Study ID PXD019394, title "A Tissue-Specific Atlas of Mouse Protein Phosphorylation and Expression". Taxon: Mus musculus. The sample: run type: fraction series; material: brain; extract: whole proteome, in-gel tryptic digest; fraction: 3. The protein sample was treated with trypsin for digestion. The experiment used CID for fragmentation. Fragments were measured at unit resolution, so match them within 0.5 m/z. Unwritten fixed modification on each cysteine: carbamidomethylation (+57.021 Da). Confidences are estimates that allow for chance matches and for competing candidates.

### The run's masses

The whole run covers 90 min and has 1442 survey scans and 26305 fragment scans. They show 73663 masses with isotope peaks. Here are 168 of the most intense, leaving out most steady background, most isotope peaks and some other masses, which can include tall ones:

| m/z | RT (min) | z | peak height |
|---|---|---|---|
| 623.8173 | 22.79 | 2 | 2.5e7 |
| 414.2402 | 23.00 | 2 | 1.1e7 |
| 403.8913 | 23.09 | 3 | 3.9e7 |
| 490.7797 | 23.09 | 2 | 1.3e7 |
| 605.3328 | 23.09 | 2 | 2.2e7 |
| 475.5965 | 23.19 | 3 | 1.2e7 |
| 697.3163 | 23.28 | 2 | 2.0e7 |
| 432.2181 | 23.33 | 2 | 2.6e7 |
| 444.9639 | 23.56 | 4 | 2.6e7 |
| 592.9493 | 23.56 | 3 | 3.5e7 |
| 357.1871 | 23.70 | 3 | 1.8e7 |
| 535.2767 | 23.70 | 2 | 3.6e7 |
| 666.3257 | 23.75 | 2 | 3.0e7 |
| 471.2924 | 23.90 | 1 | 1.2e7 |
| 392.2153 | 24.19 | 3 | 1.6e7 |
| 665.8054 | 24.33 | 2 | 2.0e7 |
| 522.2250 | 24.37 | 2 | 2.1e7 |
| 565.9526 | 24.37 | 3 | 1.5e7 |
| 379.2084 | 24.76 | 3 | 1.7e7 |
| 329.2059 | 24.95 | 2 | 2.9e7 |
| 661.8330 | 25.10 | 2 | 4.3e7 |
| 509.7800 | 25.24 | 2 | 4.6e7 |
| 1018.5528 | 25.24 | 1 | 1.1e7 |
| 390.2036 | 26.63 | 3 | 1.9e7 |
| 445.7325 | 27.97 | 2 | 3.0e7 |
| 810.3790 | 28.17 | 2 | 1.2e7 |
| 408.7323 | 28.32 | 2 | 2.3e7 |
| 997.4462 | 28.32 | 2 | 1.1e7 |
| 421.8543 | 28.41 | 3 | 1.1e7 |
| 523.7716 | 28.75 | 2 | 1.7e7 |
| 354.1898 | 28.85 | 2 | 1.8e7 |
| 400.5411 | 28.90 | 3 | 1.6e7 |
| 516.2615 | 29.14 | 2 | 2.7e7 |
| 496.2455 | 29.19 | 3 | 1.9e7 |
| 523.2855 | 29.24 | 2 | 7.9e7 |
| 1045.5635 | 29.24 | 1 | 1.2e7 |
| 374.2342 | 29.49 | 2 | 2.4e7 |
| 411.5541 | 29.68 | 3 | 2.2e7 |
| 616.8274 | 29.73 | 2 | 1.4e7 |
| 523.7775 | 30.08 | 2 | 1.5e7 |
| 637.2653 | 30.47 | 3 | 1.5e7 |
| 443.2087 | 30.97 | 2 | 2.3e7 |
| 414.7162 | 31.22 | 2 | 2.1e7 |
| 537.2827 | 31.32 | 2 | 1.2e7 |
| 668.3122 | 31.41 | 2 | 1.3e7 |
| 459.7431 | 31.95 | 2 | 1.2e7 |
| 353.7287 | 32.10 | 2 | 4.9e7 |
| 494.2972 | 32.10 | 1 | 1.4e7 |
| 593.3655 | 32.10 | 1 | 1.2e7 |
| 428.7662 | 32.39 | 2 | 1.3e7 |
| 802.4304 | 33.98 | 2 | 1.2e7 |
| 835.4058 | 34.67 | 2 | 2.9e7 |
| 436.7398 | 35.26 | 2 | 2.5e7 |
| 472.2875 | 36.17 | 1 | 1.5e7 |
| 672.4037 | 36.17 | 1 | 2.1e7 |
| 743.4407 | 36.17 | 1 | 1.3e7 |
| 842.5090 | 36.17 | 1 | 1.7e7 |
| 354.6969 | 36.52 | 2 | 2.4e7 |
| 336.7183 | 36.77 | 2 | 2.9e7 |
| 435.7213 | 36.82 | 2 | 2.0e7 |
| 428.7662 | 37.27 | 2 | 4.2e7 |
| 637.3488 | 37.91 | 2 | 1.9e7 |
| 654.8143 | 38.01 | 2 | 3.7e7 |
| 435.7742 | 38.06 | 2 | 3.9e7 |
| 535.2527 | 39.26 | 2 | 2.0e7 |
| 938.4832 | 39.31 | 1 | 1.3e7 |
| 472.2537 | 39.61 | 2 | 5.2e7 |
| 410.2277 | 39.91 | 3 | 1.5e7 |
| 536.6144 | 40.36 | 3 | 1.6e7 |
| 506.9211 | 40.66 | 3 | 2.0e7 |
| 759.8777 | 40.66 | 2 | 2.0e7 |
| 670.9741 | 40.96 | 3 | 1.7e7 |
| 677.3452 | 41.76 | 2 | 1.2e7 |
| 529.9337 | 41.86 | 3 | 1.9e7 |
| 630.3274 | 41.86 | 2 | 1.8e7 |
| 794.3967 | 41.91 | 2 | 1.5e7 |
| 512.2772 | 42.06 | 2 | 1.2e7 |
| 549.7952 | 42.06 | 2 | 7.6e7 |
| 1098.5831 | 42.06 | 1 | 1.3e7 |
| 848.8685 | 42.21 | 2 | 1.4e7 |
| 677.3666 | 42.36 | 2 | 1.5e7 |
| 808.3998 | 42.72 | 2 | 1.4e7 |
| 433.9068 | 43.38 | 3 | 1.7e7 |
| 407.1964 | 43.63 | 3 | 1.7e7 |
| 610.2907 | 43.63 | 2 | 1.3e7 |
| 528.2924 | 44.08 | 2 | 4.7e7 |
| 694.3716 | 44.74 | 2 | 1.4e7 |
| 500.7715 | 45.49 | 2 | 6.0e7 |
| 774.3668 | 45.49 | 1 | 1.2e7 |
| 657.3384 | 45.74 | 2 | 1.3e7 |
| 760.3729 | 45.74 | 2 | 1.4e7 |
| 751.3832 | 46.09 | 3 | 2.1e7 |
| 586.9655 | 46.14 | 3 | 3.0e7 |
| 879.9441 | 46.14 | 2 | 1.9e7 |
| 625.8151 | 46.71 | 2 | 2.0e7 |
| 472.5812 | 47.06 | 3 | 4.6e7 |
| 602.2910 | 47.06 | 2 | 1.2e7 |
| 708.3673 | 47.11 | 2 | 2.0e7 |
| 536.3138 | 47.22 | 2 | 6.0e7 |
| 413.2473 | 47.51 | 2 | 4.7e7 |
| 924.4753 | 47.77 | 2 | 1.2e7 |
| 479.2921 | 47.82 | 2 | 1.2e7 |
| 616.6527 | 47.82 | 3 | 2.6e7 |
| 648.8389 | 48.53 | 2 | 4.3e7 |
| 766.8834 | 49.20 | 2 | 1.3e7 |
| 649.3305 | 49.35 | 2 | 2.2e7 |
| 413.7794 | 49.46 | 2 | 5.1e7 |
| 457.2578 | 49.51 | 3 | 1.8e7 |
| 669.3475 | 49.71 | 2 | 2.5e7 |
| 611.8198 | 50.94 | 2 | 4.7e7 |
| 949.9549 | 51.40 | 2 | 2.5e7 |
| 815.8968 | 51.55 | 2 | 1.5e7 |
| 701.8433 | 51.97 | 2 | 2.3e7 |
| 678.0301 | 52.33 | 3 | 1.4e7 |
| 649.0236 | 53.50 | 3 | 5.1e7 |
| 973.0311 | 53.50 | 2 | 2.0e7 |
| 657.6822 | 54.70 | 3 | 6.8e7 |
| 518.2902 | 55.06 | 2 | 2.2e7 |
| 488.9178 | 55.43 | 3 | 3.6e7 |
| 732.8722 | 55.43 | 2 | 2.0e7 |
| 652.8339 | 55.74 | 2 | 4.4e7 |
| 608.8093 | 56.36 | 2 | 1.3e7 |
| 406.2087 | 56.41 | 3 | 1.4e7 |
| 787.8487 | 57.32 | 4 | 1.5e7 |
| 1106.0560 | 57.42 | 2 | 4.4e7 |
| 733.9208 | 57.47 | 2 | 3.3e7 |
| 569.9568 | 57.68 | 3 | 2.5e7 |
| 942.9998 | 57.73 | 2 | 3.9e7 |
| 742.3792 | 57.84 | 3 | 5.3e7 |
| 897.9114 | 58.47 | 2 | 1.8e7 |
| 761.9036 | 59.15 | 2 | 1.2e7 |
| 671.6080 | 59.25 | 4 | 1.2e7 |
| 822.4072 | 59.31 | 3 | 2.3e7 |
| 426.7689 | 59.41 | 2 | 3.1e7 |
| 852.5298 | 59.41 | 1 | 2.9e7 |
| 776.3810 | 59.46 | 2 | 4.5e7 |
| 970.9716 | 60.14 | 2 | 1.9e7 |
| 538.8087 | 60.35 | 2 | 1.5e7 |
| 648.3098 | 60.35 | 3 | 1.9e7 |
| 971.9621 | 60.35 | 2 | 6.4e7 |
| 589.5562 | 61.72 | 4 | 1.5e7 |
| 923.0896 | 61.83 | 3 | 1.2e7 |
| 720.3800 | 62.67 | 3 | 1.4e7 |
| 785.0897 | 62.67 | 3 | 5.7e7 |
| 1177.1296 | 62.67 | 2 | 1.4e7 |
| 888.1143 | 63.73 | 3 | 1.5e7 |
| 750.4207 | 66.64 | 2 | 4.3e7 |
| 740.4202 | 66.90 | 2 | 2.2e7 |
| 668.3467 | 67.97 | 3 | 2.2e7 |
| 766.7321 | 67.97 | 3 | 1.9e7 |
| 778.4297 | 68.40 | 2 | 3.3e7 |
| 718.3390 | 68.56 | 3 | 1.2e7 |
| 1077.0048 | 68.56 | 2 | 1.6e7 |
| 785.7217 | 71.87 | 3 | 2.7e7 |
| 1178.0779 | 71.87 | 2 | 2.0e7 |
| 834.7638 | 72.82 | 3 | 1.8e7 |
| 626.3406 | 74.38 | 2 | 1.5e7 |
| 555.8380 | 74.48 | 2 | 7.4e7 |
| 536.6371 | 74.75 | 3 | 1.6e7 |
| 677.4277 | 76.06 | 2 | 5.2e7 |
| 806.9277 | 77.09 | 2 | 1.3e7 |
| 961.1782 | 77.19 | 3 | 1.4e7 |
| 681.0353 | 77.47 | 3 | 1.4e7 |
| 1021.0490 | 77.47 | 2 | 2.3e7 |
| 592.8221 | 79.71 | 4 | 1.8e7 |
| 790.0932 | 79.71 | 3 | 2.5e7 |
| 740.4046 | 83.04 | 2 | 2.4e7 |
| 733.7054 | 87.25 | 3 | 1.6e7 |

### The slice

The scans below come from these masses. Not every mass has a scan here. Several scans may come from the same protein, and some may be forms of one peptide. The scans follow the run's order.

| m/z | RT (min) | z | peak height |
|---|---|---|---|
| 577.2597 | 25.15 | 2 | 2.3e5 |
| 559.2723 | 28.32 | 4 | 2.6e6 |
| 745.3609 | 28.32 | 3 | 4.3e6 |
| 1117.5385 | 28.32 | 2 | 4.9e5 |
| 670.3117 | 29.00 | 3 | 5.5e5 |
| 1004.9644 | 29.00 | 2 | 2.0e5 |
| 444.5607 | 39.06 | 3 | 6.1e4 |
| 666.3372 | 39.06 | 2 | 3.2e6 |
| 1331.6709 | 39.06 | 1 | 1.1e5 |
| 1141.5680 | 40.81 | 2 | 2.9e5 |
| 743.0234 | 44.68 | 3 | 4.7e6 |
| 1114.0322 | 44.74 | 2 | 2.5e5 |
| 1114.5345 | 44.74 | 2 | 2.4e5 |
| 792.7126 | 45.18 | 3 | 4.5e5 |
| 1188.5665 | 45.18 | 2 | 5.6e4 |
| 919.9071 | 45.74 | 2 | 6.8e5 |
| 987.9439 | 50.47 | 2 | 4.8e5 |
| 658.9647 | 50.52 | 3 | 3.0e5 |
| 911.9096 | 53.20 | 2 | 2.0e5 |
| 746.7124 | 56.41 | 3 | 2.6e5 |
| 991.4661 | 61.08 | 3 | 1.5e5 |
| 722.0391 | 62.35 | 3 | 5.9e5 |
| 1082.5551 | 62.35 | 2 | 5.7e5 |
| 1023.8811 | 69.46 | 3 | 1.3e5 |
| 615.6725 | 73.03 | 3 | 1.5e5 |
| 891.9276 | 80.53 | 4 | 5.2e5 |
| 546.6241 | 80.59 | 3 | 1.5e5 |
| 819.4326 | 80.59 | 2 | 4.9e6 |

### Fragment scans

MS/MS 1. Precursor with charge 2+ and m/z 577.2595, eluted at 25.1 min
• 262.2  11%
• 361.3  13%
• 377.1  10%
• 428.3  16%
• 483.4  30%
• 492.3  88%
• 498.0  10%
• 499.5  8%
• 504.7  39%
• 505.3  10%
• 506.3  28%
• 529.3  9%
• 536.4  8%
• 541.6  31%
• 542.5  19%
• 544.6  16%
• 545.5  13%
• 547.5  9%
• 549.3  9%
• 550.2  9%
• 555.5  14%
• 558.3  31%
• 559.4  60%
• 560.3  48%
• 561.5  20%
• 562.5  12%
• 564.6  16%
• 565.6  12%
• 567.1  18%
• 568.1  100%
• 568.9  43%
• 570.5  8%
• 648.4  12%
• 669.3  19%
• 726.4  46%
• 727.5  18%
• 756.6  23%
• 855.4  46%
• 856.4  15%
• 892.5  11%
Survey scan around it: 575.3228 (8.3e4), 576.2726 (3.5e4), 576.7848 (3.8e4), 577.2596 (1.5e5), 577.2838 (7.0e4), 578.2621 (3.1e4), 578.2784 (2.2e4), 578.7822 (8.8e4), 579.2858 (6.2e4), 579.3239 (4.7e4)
Hits:
1. GLQEGYEN(+0.98)SR [99%]
Peak annotations: y2 at 262.2; y3 at 377.1; y4 at 506.3; y5 at 669.3; y6 at 726.4; y7 at 855.4; y8++ at 492.3; b4 at 428.3; b6 at 648.4; b8 at 892.5; prec-H2O++ at 568.1; y6 iso1 at 727.5; y7 iso1 at 856.4

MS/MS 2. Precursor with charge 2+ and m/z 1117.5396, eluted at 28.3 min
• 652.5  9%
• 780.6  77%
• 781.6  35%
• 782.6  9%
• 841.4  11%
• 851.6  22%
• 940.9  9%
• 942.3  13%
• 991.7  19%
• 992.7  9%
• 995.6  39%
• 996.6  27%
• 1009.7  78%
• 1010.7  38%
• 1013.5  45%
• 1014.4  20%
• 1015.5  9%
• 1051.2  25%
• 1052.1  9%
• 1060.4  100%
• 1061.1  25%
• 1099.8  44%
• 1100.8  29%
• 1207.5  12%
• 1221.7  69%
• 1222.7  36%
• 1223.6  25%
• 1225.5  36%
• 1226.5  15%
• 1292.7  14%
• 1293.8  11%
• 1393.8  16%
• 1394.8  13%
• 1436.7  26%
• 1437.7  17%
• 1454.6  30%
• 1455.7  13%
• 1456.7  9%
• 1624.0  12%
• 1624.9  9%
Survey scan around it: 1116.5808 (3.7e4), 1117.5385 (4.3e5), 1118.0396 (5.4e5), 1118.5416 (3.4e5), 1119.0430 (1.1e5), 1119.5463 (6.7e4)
Hits:
1. DHTEQTETAPDASAPPSVRPK [99%]
Peak annotations: y7 at 780.6; y8 at 851.6; y10 at 1009.7; y12 at 1221.7; y13 at 1292.7; y14 at 1393.8; y16 at 1624.0; y18++ at 940.9; y19++ at 991.7; y20++ at 1060.4; b7 at 841.4; b8 at 942.3; b9 at 1013.5; b11 at 1225.5; b14 at 1454.6; y20-H2O++ at 1051.2; b11-H2O at 1207.5; b14-H2O at 1436.7; y7 iso1 at 781.6; y10 iso1 at 1010.7; b9 iso1 at 1014.4; y12 iso1 at 1222.7; b11 iso1 at 1226.5; y13 iso1 at 1293.8; y14 iso1 at 1394.8; b14-H2O iso1 at 1437.7; b14 iso1 at 1455.7; y16 iso1 at 1624.9

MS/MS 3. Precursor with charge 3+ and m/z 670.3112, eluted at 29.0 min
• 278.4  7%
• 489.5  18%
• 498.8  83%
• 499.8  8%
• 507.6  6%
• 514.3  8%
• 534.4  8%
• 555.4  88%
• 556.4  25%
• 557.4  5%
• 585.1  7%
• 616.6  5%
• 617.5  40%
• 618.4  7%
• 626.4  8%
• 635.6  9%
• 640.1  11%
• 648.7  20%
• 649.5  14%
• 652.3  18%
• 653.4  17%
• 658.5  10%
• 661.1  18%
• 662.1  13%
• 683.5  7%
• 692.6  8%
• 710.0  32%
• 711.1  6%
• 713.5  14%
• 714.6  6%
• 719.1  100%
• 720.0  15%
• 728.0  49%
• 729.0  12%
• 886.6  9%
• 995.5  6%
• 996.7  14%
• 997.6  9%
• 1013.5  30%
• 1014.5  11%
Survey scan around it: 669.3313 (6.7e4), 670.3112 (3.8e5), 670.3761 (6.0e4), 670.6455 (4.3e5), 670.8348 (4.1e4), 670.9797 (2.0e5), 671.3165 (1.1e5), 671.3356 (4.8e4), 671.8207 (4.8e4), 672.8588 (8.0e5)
Against scan 2, this peptide measures about 225.15 Da lighter. The peaks in common include scan 2's b9. Moved by the same mass: that scan's y7 to 555.4 (y5 here), y8 to 626.4 (y6 here), y12 to 996.7 (y10 here).
Hits:
1. DHTEQTETAPDASAPPSVR [90%]
Peak annotations: y5 at 555.4; y5++ at 278.4; y6 at 626.4; y7 at 713.5; y10 at 996.7; y10++ at 498.8; y11++ at 534.4; y12++ at 585.1; b9 at 1013.5; b9++ at 507.6; b13++ at 692.6; b14++ at 728.0; b9-H2O at 995.5; b13-H2O++ at 683.5; b14-H2O++ at 719.1; y5 iso1 at 556.4; y7 iso1 at 714.6; y10 iso1 at 997.6; b9 iso1 at 1014.5

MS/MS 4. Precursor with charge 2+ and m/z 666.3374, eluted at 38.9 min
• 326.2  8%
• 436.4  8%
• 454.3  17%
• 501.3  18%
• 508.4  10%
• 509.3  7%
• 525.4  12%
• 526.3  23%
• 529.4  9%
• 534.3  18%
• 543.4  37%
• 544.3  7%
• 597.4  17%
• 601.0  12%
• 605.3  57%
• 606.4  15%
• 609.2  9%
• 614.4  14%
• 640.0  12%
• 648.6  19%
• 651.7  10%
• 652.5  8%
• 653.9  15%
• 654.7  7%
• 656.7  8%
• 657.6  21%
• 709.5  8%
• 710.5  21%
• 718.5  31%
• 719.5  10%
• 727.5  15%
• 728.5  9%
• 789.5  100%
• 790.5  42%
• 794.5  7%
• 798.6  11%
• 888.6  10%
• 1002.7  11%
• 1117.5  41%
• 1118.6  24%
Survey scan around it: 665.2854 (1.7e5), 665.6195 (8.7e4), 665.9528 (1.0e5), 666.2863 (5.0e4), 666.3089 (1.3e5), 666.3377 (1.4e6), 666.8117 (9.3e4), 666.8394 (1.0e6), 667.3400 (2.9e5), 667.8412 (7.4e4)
Hits:
1. TLDNVAIAEEEK [99%]
Peak annotations: y4 at 534.3; y5 at 605.3; y6 at 718.5; y7 at 789.5; y8 at 888.6; y9 at 1002.7; y10 at 1117.5; b5 at 543.4; b6 at 614.4; b7 at 727.5; b8 at 798.6; b5-H2O at 525.4; b5-NH3 at 526.3; b6-NH3 at 597.4; b7-H2O at 709.5; b7-NH3 at 710.5; prec-H2O++ at 657.6; b5 iso1 at 544.3; y5 iso1 at 606.4; y6 iso1 at 719.5; b7 iso1 at 728.5; y7 iso1 at 790.5; y10 iso1 at 1118.6

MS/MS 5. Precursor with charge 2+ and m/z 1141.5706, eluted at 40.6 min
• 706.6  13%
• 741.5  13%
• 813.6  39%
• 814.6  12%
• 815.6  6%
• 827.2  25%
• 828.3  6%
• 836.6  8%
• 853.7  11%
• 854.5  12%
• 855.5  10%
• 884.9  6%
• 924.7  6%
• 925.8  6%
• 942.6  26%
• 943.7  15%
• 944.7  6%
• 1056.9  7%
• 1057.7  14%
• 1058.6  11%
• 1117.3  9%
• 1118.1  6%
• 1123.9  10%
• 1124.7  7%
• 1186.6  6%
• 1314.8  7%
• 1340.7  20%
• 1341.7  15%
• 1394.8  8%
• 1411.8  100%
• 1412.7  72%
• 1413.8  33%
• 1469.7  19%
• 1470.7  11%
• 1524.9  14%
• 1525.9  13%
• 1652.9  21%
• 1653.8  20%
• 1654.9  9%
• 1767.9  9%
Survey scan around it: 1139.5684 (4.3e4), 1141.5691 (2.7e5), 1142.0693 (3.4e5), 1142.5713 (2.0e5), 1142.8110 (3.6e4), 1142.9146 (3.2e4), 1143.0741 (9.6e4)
Hits:
1. IGNTEDGALPKEDEPSVGQVAR [99%]
Peak annotations: y8 at 813.6; y9 at 942.6; y10 at 1057.7; y11 at 1186.6; y12 at 1314.8; y13 at 1411.8; y13++ at 706.6; y14 at 1524.9; y16 at 1652.9; y16++ at 827.2; y17 at 1767.9; b13 at 1340.7; b14 at 1469.7; y13-NH3 at 1394.8; b8-NH3 at 741.5; b9-NH3 at 854.5; y8 iso1 at 814.6; y9 iso1 at 943.7; y10 iso1 at 1058.6; b13 iso1 at 1341.7; y13 iso1 at 1412.7; b14 iso1 at 1470.7; y14 iso1 at 1525.9

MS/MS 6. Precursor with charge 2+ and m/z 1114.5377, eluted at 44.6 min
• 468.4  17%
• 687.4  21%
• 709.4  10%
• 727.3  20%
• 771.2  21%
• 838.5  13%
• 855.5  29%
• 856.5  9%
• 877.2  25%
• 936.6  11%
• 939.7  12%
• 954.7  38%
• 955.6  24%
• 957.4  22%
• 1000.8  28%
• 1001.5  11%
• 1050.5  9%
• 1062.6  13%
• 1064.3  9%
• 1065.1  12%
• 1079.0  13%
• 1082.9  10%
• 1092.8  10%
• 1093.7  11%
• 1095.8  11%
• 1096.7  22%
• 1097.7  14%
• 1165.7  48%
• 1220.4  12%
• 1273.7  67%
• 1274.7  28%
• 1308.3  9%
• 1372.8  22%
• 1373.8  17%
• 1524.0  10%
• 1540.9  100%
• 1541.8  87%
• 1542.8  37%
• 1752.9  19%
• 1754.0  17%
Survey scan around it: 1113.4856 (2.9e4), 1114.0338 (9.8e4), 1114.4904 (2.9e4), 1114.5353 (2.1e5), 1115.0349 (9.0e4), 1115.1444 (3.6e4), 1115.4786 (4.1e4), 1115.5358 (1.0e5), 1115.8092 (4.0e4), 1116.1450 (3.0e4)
Hits:
1. VQSCPDPAVYGVVQ(+0.98)SGDHVGR [50%]
2. VQ(+0.98)SCPDPAVYGVVQSGDHVGR [20%]
3. VQSCPDPAVYGVVQSGDHVGR at M+1 [15%]
Either deamidation, or the instrument picked a heavier isotope.
Peak annotations for the leading candidate: y4 at 468.4; y7 at 727.3; y8 at 856.5; y12 at 1274.7; y13 at 1373.8; y17 at 1754.0; y20++ at 1065.1; b6 at 687.4; b8 at 855.5; b9 at 954.7; b12 at 1273.7; b13 at 1372.8; y7-H2O at 709.4; y11-H2O at 1093.7; b9-H2O at 936.6; b8-NH3 or y8-H2O at 838.5

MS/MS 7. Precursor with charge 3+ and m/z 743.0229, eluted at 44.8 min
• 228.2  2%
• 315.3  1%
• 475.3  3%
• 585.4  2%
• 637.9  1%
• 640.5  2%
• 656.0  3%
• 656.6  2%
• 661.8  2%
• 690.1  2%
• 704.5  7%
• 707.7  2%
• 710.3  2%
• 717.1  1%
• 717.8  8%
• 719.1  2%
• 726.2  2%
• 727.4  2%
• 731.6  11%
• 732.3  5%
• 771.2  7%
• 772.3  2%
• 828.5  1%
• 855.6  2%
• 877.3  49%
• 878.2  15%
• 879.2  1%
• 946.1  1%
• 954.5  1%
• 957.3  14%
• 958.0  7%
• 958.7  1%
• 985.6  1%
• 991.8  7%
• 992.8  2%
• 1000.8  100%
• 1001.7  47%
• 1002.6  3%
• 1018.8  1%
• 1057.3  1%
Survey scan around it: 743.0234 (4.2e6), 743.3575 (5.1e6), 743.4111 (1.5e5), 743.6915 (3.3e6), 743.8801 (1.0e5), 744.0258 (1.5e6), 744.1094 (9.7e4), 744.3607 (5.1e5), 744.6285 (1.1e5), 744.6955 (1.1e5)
Hits:
1. VQSCPDPAVYGVVQSGDHVGR [90%]
Peak annotations: y15++ at 771.2; y17++ at 877.3; y18++ at 957.3; y19++ at 1000.8; b4 at 475.3; y19-H2O++ at 991.8

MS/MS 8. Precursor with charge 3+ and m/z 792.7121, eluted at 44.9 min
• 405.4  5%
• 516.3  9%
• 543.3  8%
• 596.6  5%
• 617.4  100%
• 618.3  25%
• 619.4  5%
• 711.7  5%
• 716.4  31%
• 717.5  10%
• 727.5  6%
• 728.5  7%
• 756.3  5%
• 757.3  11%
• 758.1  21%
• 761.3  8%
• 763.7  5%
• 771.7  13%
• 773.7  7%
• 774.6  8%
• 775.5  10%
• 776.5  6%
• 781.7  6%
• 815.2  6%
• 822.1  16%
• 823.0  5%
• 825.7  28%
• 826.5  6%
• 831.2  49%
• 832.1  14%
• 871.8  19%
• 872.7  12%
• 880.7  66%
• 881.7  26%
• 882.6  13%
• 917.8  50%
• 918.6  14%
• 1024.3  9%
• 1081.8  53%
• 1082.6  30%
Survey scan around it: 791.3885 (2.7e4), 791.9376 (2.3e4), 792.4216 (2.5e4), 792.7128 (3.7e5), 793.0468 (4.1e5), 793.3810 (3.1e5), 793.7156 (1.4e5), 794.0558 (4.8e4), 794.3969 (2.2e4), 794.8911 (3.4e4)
Hits:
1. TLDNVAIAEEEKM(+15.99)EAVPDTER [90%]
Peak annotations: y3 at 405.4; y5 at 617.4; y6 at 716.4; y10++ at 596.6; y14++ at 825.7; y16++ at 917.8; y18++ at 1024.3; y19++ at 1081.8; b5 at 543.3; b7 at 727.5; b15++ at 831.2; b16++ at 880.7; b15-H2O++ at 822.1; y5 iso1 at 618.3; y6 iso1 at 717.5

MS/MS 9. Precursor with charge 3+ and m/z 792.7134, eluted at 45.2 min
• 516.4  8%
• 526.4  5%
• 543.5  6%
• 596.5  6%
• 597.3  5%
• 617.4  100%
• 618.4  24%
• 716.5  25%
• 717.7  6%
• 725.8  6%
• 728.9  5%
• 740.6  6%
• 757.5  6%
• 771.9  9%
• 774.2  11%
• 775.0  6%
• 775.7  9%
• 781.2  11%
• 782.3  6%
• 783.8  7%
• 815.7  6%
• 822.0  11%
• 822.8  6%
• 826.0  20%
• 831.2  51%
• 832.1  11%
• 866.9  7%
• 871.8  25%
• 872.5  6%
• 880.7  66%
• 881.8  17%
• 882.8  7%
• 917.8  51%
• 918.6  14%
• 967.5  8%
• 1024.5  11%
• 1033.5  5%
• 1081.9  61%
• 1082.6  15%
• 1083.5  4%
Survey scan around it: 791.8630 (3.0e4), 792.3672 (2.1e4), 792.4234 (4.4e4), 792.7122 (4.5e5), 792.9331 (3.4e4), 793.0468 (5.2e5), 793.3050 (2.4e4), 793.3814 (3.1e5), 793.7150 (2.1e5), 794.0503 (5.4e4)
The same precursor as scan 8 and at about the same time. The peaks in common include scan 8's b5, b15++, b16++, y5, y16++ and y19++.
Hits:
1. TLDNVAIAEEEKM(+15.99)EAVPDTER [90%]
Peak annotations: y5 at 617.4; y16++ at 917.8; y19++ at 1081.9; b5 at 543.5; b15++ at 831.2; b16++ at 880.7; b15-H2O++ at 822.0; y6 or y12-H2O++ at 716.5; b16-H2O++ or b16-NH3++ at 871.8; y5 iso1 at 618.4

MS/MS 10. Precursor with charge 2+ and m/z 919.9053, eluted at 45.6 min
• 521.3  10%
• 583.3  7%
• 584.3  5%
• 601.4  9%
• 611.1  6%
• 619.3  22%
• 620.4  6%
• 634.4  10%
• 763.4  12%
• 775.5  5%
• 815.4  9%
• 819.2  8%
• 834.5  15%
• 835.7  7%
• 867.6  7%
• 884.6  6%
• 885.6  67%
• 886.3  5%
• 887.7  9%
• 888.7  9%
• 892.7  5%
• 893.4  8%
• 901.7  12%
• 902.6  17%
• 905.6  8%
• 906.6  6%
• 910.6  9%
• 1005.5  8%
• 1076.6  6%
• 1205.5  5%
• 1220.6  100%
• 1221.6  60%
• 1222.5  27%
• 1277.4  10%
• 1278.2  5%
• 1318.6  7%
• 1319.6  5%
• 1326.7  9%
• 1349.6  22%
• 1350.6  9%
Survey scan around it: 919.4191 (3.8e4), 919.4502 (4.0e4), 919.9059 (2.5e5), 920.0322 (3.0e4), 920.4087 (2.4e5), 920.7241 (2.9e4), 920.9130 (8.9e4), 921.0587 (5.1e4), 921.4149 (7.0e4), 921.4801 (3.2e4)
Hits:
1. DSSSLEPM(+15.99)AAAELSDSGR [99%]
Peak annotations: y5 at 521.3; y6 at 634.4; y7 at 763.4; y8 at 834.5; y9 at 905.6; y12 at 1220.6; y12++ at 611.1; y13 at 1349.6; y15++ at 775.5; y16++ at 819.2; b6 at 619.3; b10 at 1005.5; b11 at 1076.6; b12 at 1205.5; b13 at 1318.6; b6-H2O at 601.4; b6 iso1 at 620.4; y9 iso1 at 906.6; y12 iso1 at 1221.6; b13 iso1 at 1319.6; y13 iso1 at 1350.6

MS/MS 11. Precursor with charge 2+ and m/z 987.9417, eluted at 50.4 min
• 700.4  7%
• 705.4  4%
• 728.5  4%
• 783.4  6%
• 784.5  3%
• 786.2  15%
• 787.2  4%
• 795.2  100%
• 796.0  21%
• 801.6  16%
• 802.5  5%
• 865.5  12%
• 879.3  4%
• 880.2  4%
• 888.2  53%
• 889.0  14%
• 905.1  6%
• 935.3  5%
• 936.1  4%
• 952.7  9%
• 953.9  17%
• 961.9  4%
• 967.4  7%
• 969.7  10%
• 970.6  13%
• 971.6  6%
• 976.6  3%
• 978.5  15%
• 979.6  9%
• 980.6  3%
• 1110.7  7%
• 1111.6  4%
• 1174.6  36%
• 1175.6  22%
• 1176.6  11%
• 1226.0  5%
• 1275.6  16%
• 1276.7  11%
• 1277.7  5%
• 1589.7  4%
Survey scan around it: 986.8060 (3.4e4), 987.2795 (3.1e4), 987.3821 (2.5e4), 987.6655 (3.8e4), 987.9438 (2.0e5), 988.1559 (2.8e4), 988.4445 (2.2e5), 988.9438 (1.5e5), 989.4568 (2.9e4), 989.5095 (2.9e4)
Hits:
1. AEWPSETPVLCQQCGGR [99%]
Peak annotations: y6 at 705.4; y7 at 865.5; y8 at 978.5; y10 at 1174.6; y11 at 1275.6; y14++ at 795.2; y15++ at 888.2; y16++ at 952.7; b6 at 700.4; b7 at 801.6; b10 at 1110.7; y14-H2O++ at 786.2; b7-H2O at 783.4; b7-H2O iso1 at 784.5; b7 iso1 at 802.5; b10 iso1 at 1111.6; y10 iso1 at 1175.6; y11 iso1 at 1276.7

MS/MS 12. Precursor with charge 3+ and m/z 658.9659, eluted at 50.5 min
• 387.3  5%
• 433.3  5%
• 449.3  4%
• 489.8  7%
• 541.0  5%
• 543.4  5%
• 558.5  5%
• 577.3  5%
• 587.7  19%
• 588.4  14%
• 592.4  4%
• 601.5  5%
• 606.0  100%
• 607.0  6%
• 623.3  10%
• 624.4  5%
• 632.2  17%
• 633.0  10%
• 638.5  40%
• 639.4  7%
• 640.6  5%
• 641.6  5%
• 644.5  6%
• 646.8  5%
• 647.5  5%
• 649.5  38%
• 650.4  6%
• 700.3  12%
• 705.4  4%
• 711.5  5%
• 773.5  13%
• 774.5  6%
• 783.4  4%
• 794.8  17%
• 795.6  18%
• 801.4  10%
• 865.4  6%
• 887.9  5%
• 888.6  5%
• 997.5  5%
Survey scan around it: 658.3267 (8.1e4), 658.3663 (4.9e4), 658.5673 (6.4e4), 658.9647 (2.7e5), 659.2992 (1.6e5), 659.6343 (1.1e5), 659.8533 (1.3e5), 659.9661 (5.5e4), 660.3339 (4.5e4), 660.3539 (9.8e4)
The same neutral mass as scan 11, in a different charge state and at about the same time. The peaks in common include that scan's b6, b7, y6, y7, y14++ and y15++.
Hits:
1. AEWPSETPVLCQQCGGR [99%]
Peak annotations: y4 at 449.3; y5 at 577.3; y6 at 705.4; y7 at 865.4; y8++ at 489.8; y10++ at 587.7; y11++ at 638.5; y14++ at 794.8; y15++ at 887.9; b3 at 387.3; b6 at 700.3; b7 at 801.4; b9 at 997.5; b7-H2O at 783.4; a7 at 773.5

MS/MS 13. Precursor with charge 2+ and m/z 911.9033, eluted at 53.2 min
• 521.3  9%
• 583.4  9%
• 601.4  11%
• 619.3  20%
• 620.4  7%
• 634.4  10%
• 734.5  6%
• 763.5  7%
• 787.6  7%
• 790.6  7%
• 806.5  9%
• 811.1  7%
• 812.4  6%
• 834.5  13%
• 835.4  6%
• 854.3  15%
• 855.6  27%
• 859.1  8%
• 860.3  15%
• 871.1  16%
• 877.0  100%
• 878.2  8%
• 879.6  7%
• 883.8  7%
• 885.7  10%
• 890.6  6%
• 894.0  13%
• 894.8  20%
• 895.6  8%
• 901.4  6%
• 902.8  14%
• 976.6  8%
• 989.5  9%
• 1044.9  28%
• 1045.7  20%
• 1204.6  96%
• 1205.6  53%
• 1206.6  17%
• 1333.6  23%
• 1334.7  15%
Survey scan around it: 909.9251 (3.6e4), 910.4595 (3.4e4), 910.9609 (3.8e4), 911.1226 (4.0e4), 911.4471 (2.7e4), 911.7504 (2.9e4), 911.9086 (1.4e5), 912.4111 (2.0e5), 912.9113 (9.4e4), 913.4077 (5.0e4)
Against scan 10, the neutral mass is about 16.00 Da lighter. The peaks in common include that scan's b6, y5, y6, y7 and y8. Shifted by that mass, divided by the ion's charge: that scan's b10 to 989.5, y12 to 1204.6, y13 to 1333.6, y16++ to 811.1.
Hits:
1. DSSSLEPMAAAELSDSGR [90%]
Peak annotations: y5 at 521.3; y6 at 634.4; y7 at 763.5; y8 at 834.5; y10 at 976.6; y12 at 1204.6; y13 at 1333.6; y16++ at 811.1; b6 at 619.3; b10 at 989.5; b6-H2O at 601.4; b9-NH3 at 901.4; prec-H2O++ at 902.8; b6 iso1 at 620.4; y8 iso1 at 835.4; y12 iso1 at 1205.6; y13 iso1 at 1334.7

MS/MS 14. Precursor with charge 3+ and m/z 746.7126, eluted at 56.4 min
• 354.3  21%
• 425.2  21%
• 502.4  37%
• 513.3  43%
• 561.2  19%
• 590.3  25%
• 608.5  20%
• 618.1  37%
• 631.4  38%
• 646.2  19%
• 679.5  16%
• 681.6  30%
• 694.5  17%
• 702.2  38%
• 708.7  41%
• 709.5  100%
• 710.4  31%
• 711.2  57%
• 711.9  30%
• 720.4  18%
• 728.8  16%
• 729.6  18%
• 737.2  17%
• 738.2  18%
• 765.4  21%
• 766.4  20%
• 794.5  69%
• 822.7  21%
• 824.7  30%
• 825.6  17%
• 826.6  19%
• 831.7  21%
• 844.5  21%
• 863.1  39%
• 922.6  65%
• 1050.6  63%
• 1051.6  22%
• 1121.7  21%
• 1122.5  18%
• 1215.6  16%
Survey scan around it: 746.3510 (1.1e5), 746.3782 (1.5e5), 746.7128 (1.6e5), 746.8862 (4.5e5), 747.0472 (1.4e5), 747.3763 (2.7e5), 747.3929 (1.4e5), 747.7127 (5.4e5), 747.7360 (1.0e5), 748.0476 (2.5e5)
Hits:
1. AELFESPQEQQGALPVPGPSR at M+1 [45%]
2. AELFESPQEQQ(+0.98)GALPVPGPSR [5%]
3. AELFESPQEQ(+0.98)QGALPVPGPSR [5%]
Either deamidation, or the instrument picked a heavier isotope.
Peak annotations for the leading candidate: y5 at 513.3; y7 at 709.5; y8 at 822.7; y16++ at 824.7; b5 at 590.3; b13++ at 708.7; b14++ at 765.4; b16++ at 863.1; y7 iso1 at 710.4

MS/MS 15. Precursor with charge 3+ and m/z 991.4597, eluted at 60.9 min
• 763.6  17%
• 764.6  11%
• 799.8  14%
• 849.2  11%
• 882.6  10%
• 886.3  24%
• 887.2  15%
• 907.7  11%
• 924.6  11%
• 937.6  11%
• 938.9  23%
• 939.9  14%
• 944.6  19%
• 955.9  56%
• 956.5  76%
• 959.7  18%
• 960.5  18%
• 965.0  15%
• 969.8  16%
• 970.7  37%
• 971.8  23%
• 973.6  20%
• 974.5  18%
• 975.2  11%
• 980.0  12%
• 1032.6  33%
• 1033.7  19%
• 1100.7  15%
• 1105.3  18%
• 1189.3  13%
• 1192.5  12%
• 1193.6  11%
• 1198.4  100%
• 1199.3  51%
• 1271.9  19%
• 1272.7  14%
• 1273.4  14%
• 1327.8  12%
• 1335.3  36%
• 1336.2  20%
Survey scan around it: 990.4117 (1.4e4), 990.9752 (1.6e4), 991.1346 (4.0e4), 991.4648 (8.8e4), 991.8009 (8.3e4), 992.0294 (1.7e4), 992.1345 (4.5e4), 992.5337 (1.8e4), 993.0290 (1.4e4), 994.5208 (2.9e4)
Hits:
1. SNDLFPVHHLDNN(+0.98)EFCPGDFVVDKR [40%]
2. SNDLFPVHHLDN(+0.98)NEFCPGDFVVDKR [30%]
3. SN(+0.98)DLFPVHHLDNNEFCPGDFVVDKR [10%]
Positional isomers that this scan does not fully resolve.
Peak annotations for the leading candidate: y6 at 763.6; y9 at 1032.6; y10 at 1192.5; y18++ at 1100.7; y20++ at 1198.4; y22+++ at 886.3; b16++ at 970.7; b19++ at 1105.3; b23++ at 1335.3; y9 iso1 at 1033.7; y10 iso1 at 1193.6

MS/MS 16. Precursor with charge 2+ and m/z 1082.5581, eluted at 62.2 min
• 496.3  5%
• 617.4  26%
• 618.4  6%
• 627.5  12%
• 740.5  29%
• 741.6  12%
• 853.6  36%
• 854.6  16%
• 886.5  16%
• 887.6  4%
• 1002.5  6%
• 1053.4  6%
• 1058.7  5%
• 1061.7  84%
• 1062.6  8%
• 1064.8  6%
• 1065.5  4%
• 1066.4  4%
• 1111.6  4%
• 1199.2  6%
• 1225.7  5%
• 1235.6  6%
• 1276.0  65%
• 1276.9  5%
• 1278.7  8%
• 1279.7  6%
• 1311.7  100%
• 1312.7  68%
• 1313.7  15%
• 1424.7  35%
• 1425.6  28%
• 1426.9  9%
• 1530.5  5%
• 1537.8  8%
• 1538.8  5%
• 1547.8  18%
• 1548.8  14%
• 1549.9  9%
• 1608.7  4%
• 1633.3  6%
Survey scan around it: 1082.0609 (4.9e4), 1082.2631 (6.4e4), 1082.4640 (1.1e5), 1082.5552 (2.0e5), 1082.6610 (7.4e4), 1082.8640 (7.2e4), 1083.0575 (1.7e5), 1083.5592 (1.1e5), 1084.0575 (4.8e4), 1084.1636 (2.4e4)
Hits:
1. IEELAAILPAEQPTAPEEDK [90%]
Peak annotations: y5 at 617.4; y8 at 886.5; y12 at 1311.7; y13 at 1424.7; y14 at 1537.8; y15 at 1608.7; b6 at 627.5; b7 at 740.5; b8 at 853.6; b12 at 1278.7; b15 at 1547.8; y5 iso1 at 618.4; b7 iso1 at 741.6; b8 iso1 at 854.6; y8 iso1 at 887.6; b12 iso1 at 1279.7; y12 iso1 at 1312.7; y13 iso1 at 1425.6; y14 iso1 at 1538.8; b15 iso1 at 1548.8

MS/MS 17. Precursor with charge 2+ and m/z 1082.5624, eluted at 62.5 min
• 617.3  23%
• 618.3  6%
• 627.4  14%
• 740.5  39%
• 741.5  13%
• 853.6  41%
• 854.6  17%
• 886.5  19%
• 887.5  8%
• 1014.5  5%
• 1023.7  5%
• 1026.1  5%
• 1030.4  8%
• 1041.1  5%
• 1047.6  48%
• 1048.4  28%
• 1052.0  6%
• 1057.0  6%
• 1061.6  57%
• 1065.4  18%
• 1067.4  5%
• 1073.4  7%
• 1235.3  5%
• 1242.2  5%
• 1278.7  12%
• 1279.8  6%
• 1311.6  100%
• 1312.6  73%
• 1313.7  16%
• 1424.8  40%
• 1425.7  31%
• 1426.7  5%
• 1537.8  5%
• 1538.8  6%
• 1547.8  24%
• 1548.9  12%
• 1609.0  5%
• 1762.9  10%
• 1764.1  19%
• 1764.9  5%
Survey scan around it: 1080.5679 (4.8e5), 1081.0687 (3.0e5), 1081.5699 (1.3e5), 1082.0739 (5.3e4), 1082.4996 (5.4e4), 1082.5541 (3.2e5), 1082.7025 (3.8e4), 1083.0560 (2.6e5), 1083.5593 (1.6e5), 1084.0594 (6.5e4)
Same precursor as scan 16 and at about the same time. Shared peaks include that scan's b12, b15, y5, y8, y12, y13, y14 and y15.
Hits:
1. IEELAAILPAEQPTAPEEDK [90%]
Peak annotations: y5 at 617.3; y8 at 886.5; y9 at 1014.5; y12 at 1311.6; y13 at 1424.8; y14 at 1537.8; y15 at 1609.0; y19++ at 1026.1; b6 at 627.4; b7 at 740.5; b8 at 853.6; b12 at 1278.7; b15 at 1547.8; y5 iso1 at 618.3; b7 iso1 at 741.5; b8 iso1 at 854.6; y8 iso1 at 887.5; b12 iso1 at 1279.8; y12 iso1 at 1312.6; y13 iso1 at 1425.7; b15 iso1 at 1548.9

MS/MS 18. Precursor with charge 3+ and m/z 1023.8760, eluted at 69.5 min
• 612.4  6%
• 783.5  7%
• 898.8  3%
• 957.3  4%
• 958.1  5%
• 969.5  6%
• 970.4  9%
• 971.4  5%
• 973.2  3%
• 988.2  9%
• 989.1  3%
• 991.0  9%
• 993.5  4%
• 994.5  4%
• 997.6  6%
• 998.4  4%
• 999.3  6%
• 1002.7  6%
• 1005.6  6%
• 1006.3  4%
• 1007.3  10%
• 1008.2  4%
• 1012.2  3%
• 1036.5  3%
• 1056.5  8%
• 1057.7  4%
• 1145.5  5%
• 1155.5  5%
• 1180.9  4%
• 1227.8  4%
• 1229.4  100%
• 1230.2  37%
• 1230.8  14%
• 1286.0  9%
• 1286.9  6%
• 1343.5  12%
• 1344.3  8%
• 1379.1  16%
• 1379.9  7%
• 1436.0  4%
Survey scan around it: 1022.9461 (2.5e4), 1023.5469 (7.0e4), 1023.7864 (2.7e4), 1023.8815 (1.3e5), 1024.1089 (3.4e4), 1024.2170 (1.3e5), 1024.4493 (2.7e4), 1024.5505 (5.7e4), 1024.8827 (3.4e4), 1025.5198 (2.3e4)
Hits:
1. AQIADLPAGSSGTILVELDEGQ(+0.98)KPYLVQR [35%]
2. AQIADLPAGSSGTILVELDEGQKPYLVQ(+0.98)R [35%]
3. AQIADLPAGSSGTILVELDEGQKPYLVQR at M+1 [5%]
Peak annotations for the leading candidate: y23++ at 1229.4; y24++ at 1286.0; y25++ at 1343.5; y26++ at 1379.1; y27++ at 1436.0; b6 at 612.4; b20++ at 991.0; b11-H2O at 993.5

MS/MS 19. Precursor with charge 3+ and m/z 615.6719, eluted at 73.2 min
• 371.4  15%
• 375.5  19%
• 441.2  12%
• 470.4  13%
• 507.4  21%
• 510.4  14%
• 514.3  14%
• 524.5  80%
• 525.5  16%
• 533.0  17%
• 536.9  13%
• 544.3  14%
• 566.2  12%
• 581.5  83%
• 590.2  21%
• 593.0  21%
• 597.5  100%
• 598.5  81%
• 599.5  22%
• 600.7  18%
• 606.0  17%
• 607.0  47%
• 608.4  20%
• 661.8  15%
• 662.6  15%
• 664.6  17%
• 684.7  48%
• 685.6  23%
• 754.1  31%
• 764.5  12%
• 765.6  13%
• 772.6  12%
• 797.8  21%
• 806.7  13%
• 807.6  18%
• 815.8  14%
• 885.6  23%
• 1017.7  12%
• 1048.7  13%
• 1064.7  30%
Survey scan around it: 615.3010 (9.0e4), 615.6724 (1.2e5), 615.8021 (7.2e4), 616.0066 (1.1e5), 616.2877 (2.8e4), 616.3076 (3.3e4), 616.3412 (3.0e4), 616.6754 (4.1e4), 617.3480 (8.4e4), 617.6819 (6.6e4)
Hits:
1. RVEN(+0.98)GAWAYLSPLVLR [35%]
Peak annotations: y5 at 597.5; y6 at 684.7; y7 at 797.8; b8 at 885.6; b9 at 1048.7; b9++ at 524.5; b10++ at 581.5; b12-H2O++ or y12-H2O++ at 664.6; y6 iso1 at 685.6

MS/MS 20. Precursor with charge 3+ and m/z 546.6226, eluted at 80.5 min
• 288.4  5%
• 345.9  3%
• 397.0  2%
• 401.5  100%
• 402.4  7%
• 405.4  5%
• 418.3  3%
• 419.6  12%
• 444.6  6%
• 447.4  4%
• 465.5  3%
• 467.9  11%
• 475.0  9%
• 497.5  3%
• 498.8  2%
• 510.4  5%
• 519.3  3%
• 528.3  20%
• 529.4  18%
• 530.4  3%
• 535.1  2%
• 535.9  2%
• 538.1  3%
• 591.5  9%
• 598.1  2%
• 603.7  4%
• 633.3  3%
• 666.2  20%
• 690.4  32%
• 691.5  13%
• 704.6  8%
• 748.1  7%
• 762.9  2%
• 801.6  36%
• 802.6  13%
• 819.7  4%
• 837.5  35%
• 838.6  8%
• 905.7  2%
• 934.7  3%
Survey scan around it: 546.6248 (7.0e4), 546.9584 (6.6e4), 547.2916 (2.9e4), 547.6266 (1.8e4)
Hits:
1. SGYPDIGFPLFPLSK [99%]
Peak annotations: y5 at 591.5; y6 at 704.6; y7 at 801.6; y7++ at 401.5; y8++ at 475.0; y12++ at 666.2; b4 at 405.4; b7 at 690.4; b7++ at 345.9; b8 at 837.5; b8++ at 419.6; b9 at 934.7; b9++ at 467.9; b11++ at 598.1; b7 iso1 at 691.5; y7 iso1 at 802.6; b8 iso1 at 838.6

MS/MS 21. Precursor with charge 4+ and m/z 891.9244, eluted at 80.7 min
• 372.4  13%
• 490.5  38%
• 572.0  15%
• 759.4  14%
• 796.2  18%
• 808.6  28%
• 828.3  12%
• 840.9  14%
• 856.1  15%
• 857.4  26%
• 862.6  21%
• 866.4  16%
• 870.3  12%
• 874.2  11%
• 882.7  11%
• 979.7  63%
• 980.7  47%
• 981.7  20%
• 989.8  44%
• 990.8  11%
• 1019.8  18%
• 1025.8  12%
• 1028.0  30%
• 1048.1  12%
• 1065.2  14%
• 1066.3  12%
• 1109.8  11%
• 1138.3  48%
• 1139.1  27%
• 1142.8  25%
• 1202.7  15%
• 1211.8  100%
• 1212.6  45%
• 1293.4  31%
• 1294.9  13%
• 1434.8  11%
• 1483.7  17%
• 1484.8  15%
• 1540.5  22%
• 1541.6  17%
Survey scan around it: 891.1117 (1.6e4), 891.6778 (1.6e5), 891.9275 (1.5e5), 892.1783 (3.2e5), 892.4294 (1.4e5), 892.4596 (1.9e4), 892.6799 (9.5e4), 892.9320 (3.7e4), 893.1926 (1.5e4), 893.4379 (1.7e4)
Hits:
1. LYDVCPHVSDSGLFFDDSYGFYPGQVLIGPAK at M+1 [75%]
Peak annotations: y4 at 372.4; y9 at 882.7; y10 at 979.7; y10++ at 490.5; y11 at 1142.8; y11++ at 572.0; b14++ at 796.2; b18++ at 1028.0; b19++ at 1109.8; b20++ at 1138.3; b21++ at 1211.8; b22++ at 1293.4; b26++ at 1483.7; b27++ at 1540.5; y8-NH3 at 808.6; b21-H2O++ at 1202.7; a7 at 857.4; y10 iso1 at 980.7

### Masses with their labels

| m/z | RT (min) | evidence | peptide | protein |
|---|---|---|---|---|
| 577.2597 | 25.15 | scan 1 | GLQEGYEN(+0.98)SR | Ube2o |
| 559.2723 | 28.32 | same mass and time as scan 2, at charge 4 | DHTEQTETAPDASAPPSVRPK | Ube2o |
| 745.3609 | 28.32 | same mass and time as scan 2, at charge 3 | DHTEQTETAPDASAPPSVRPK | Ube2o |
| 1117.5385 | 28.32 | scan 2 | DHTEQTETAPDASAPPSVRPK | Ube2o |
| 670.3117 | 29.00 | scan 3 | DHTEQTETAPDASAPPSVR | Ube2o |
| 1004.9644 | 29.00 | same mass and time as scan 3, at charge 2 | DHTEQTETAPDASAPPSVR | Ube2o |
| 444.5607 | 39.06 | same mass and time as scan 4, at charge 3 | TLDNVAIAEEEK | Ube2o |
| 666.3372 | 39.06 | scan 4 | TLDNVAIAEEEK | Ube2o |
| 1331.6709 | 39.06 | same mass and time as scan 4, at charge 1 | TLDNVAIAEEEK | Ube2o |
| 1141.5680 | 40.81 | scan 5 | IGNTEDGALPKEDEPSVGQVAR | Ube2o |
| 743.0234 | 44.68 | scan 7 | VQSCPDPAVYGVVQSGDHVGR | Ube2o |
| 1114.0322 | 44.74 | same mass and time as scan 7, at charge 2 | VQSCPDPAVYGVVQSGDHVGR | Ube2o |
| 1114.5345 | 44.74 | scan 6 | VQSCPDPAVYGVVQ(+0.98)SGDHVGR (uncertain) | Ube2o |
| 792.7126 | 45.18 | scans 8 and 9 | TLDNVAIAEEEKM(+15.99)EAVPDTER | Ube2o |
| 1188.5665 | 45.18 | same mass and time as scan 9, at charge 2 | TLDNVAIAEEEKM(+15.99)EAVPDTER | Ube2o |
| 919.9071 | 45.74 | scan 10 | DSSSLEPM(+15.99)AAAELSDSGR | Ube2o |
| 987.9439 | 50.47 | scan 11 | AEWPSETPVLCQQCGGR | Ube2o |
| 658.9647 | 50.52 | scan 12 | AEWPSETPVLCQQCGGR | Ube2o |
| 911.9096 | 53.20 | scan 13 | DSSSLEPMAAAELSDSGR | Ube2o |
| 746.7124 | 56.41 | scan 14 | AELFESPQEQQGALPVPGPSR at M+1 (only a guess) | Dennd4b, if the peptide is right |
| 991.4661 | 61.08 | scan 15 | SNDLFPVHHLDNN(+0.98)EFCPGDFVVDKR (only a guess) | Ube2o, if the peptide is right |
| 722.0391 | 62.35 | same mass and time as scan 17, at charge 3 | IEELAAILPAEQPTAPEEDK | Ube2o |
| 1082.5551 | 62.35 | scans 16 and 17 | IEELAAILPAEQPTAPEEDK | Ube2o |
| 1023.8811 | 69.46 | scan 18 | AQIADLPAGSSGTILVELDEGQ(+0.98)KPYLVQR (only a guess) | Btaf1, if the peptide is right |
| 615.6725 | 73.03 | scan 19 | RVEN(+0.98)GAWAYLSPLVLR (only a guess) | Dennd4b, if the peptide is right |
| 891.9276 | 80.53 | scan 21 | LYDVCPHVSDSGLFFDDSYGFYPGQVLIGPAK at M+1 (uncertain) | Ube2o, if the peptide is right |
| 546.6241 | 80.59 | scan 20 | SGYPDIGFPLFPLSK | Ube2o |
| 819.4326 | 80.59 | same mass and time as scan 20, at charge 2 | SGYPDIGFPLFPLSK | Ube2o |

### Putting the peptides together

- Scans 1, 2, 3, 4, 5, 6, 7, 8, 9, 10, 11, 12, 13, 16, 17 and 20: 11 peptides of (E3-independent) E2 ubiquitin-conjugating enzyme UBE2O (Ube2o, Q6ZPJ3). These scans cover residues 590-610, 657-678, 750-769, 864-884, 897-913, 1086-1095, 1162-1179, 1211-1231 and 1245-1259 of its 1288 residues. Scans 15 and 21 may belong here too.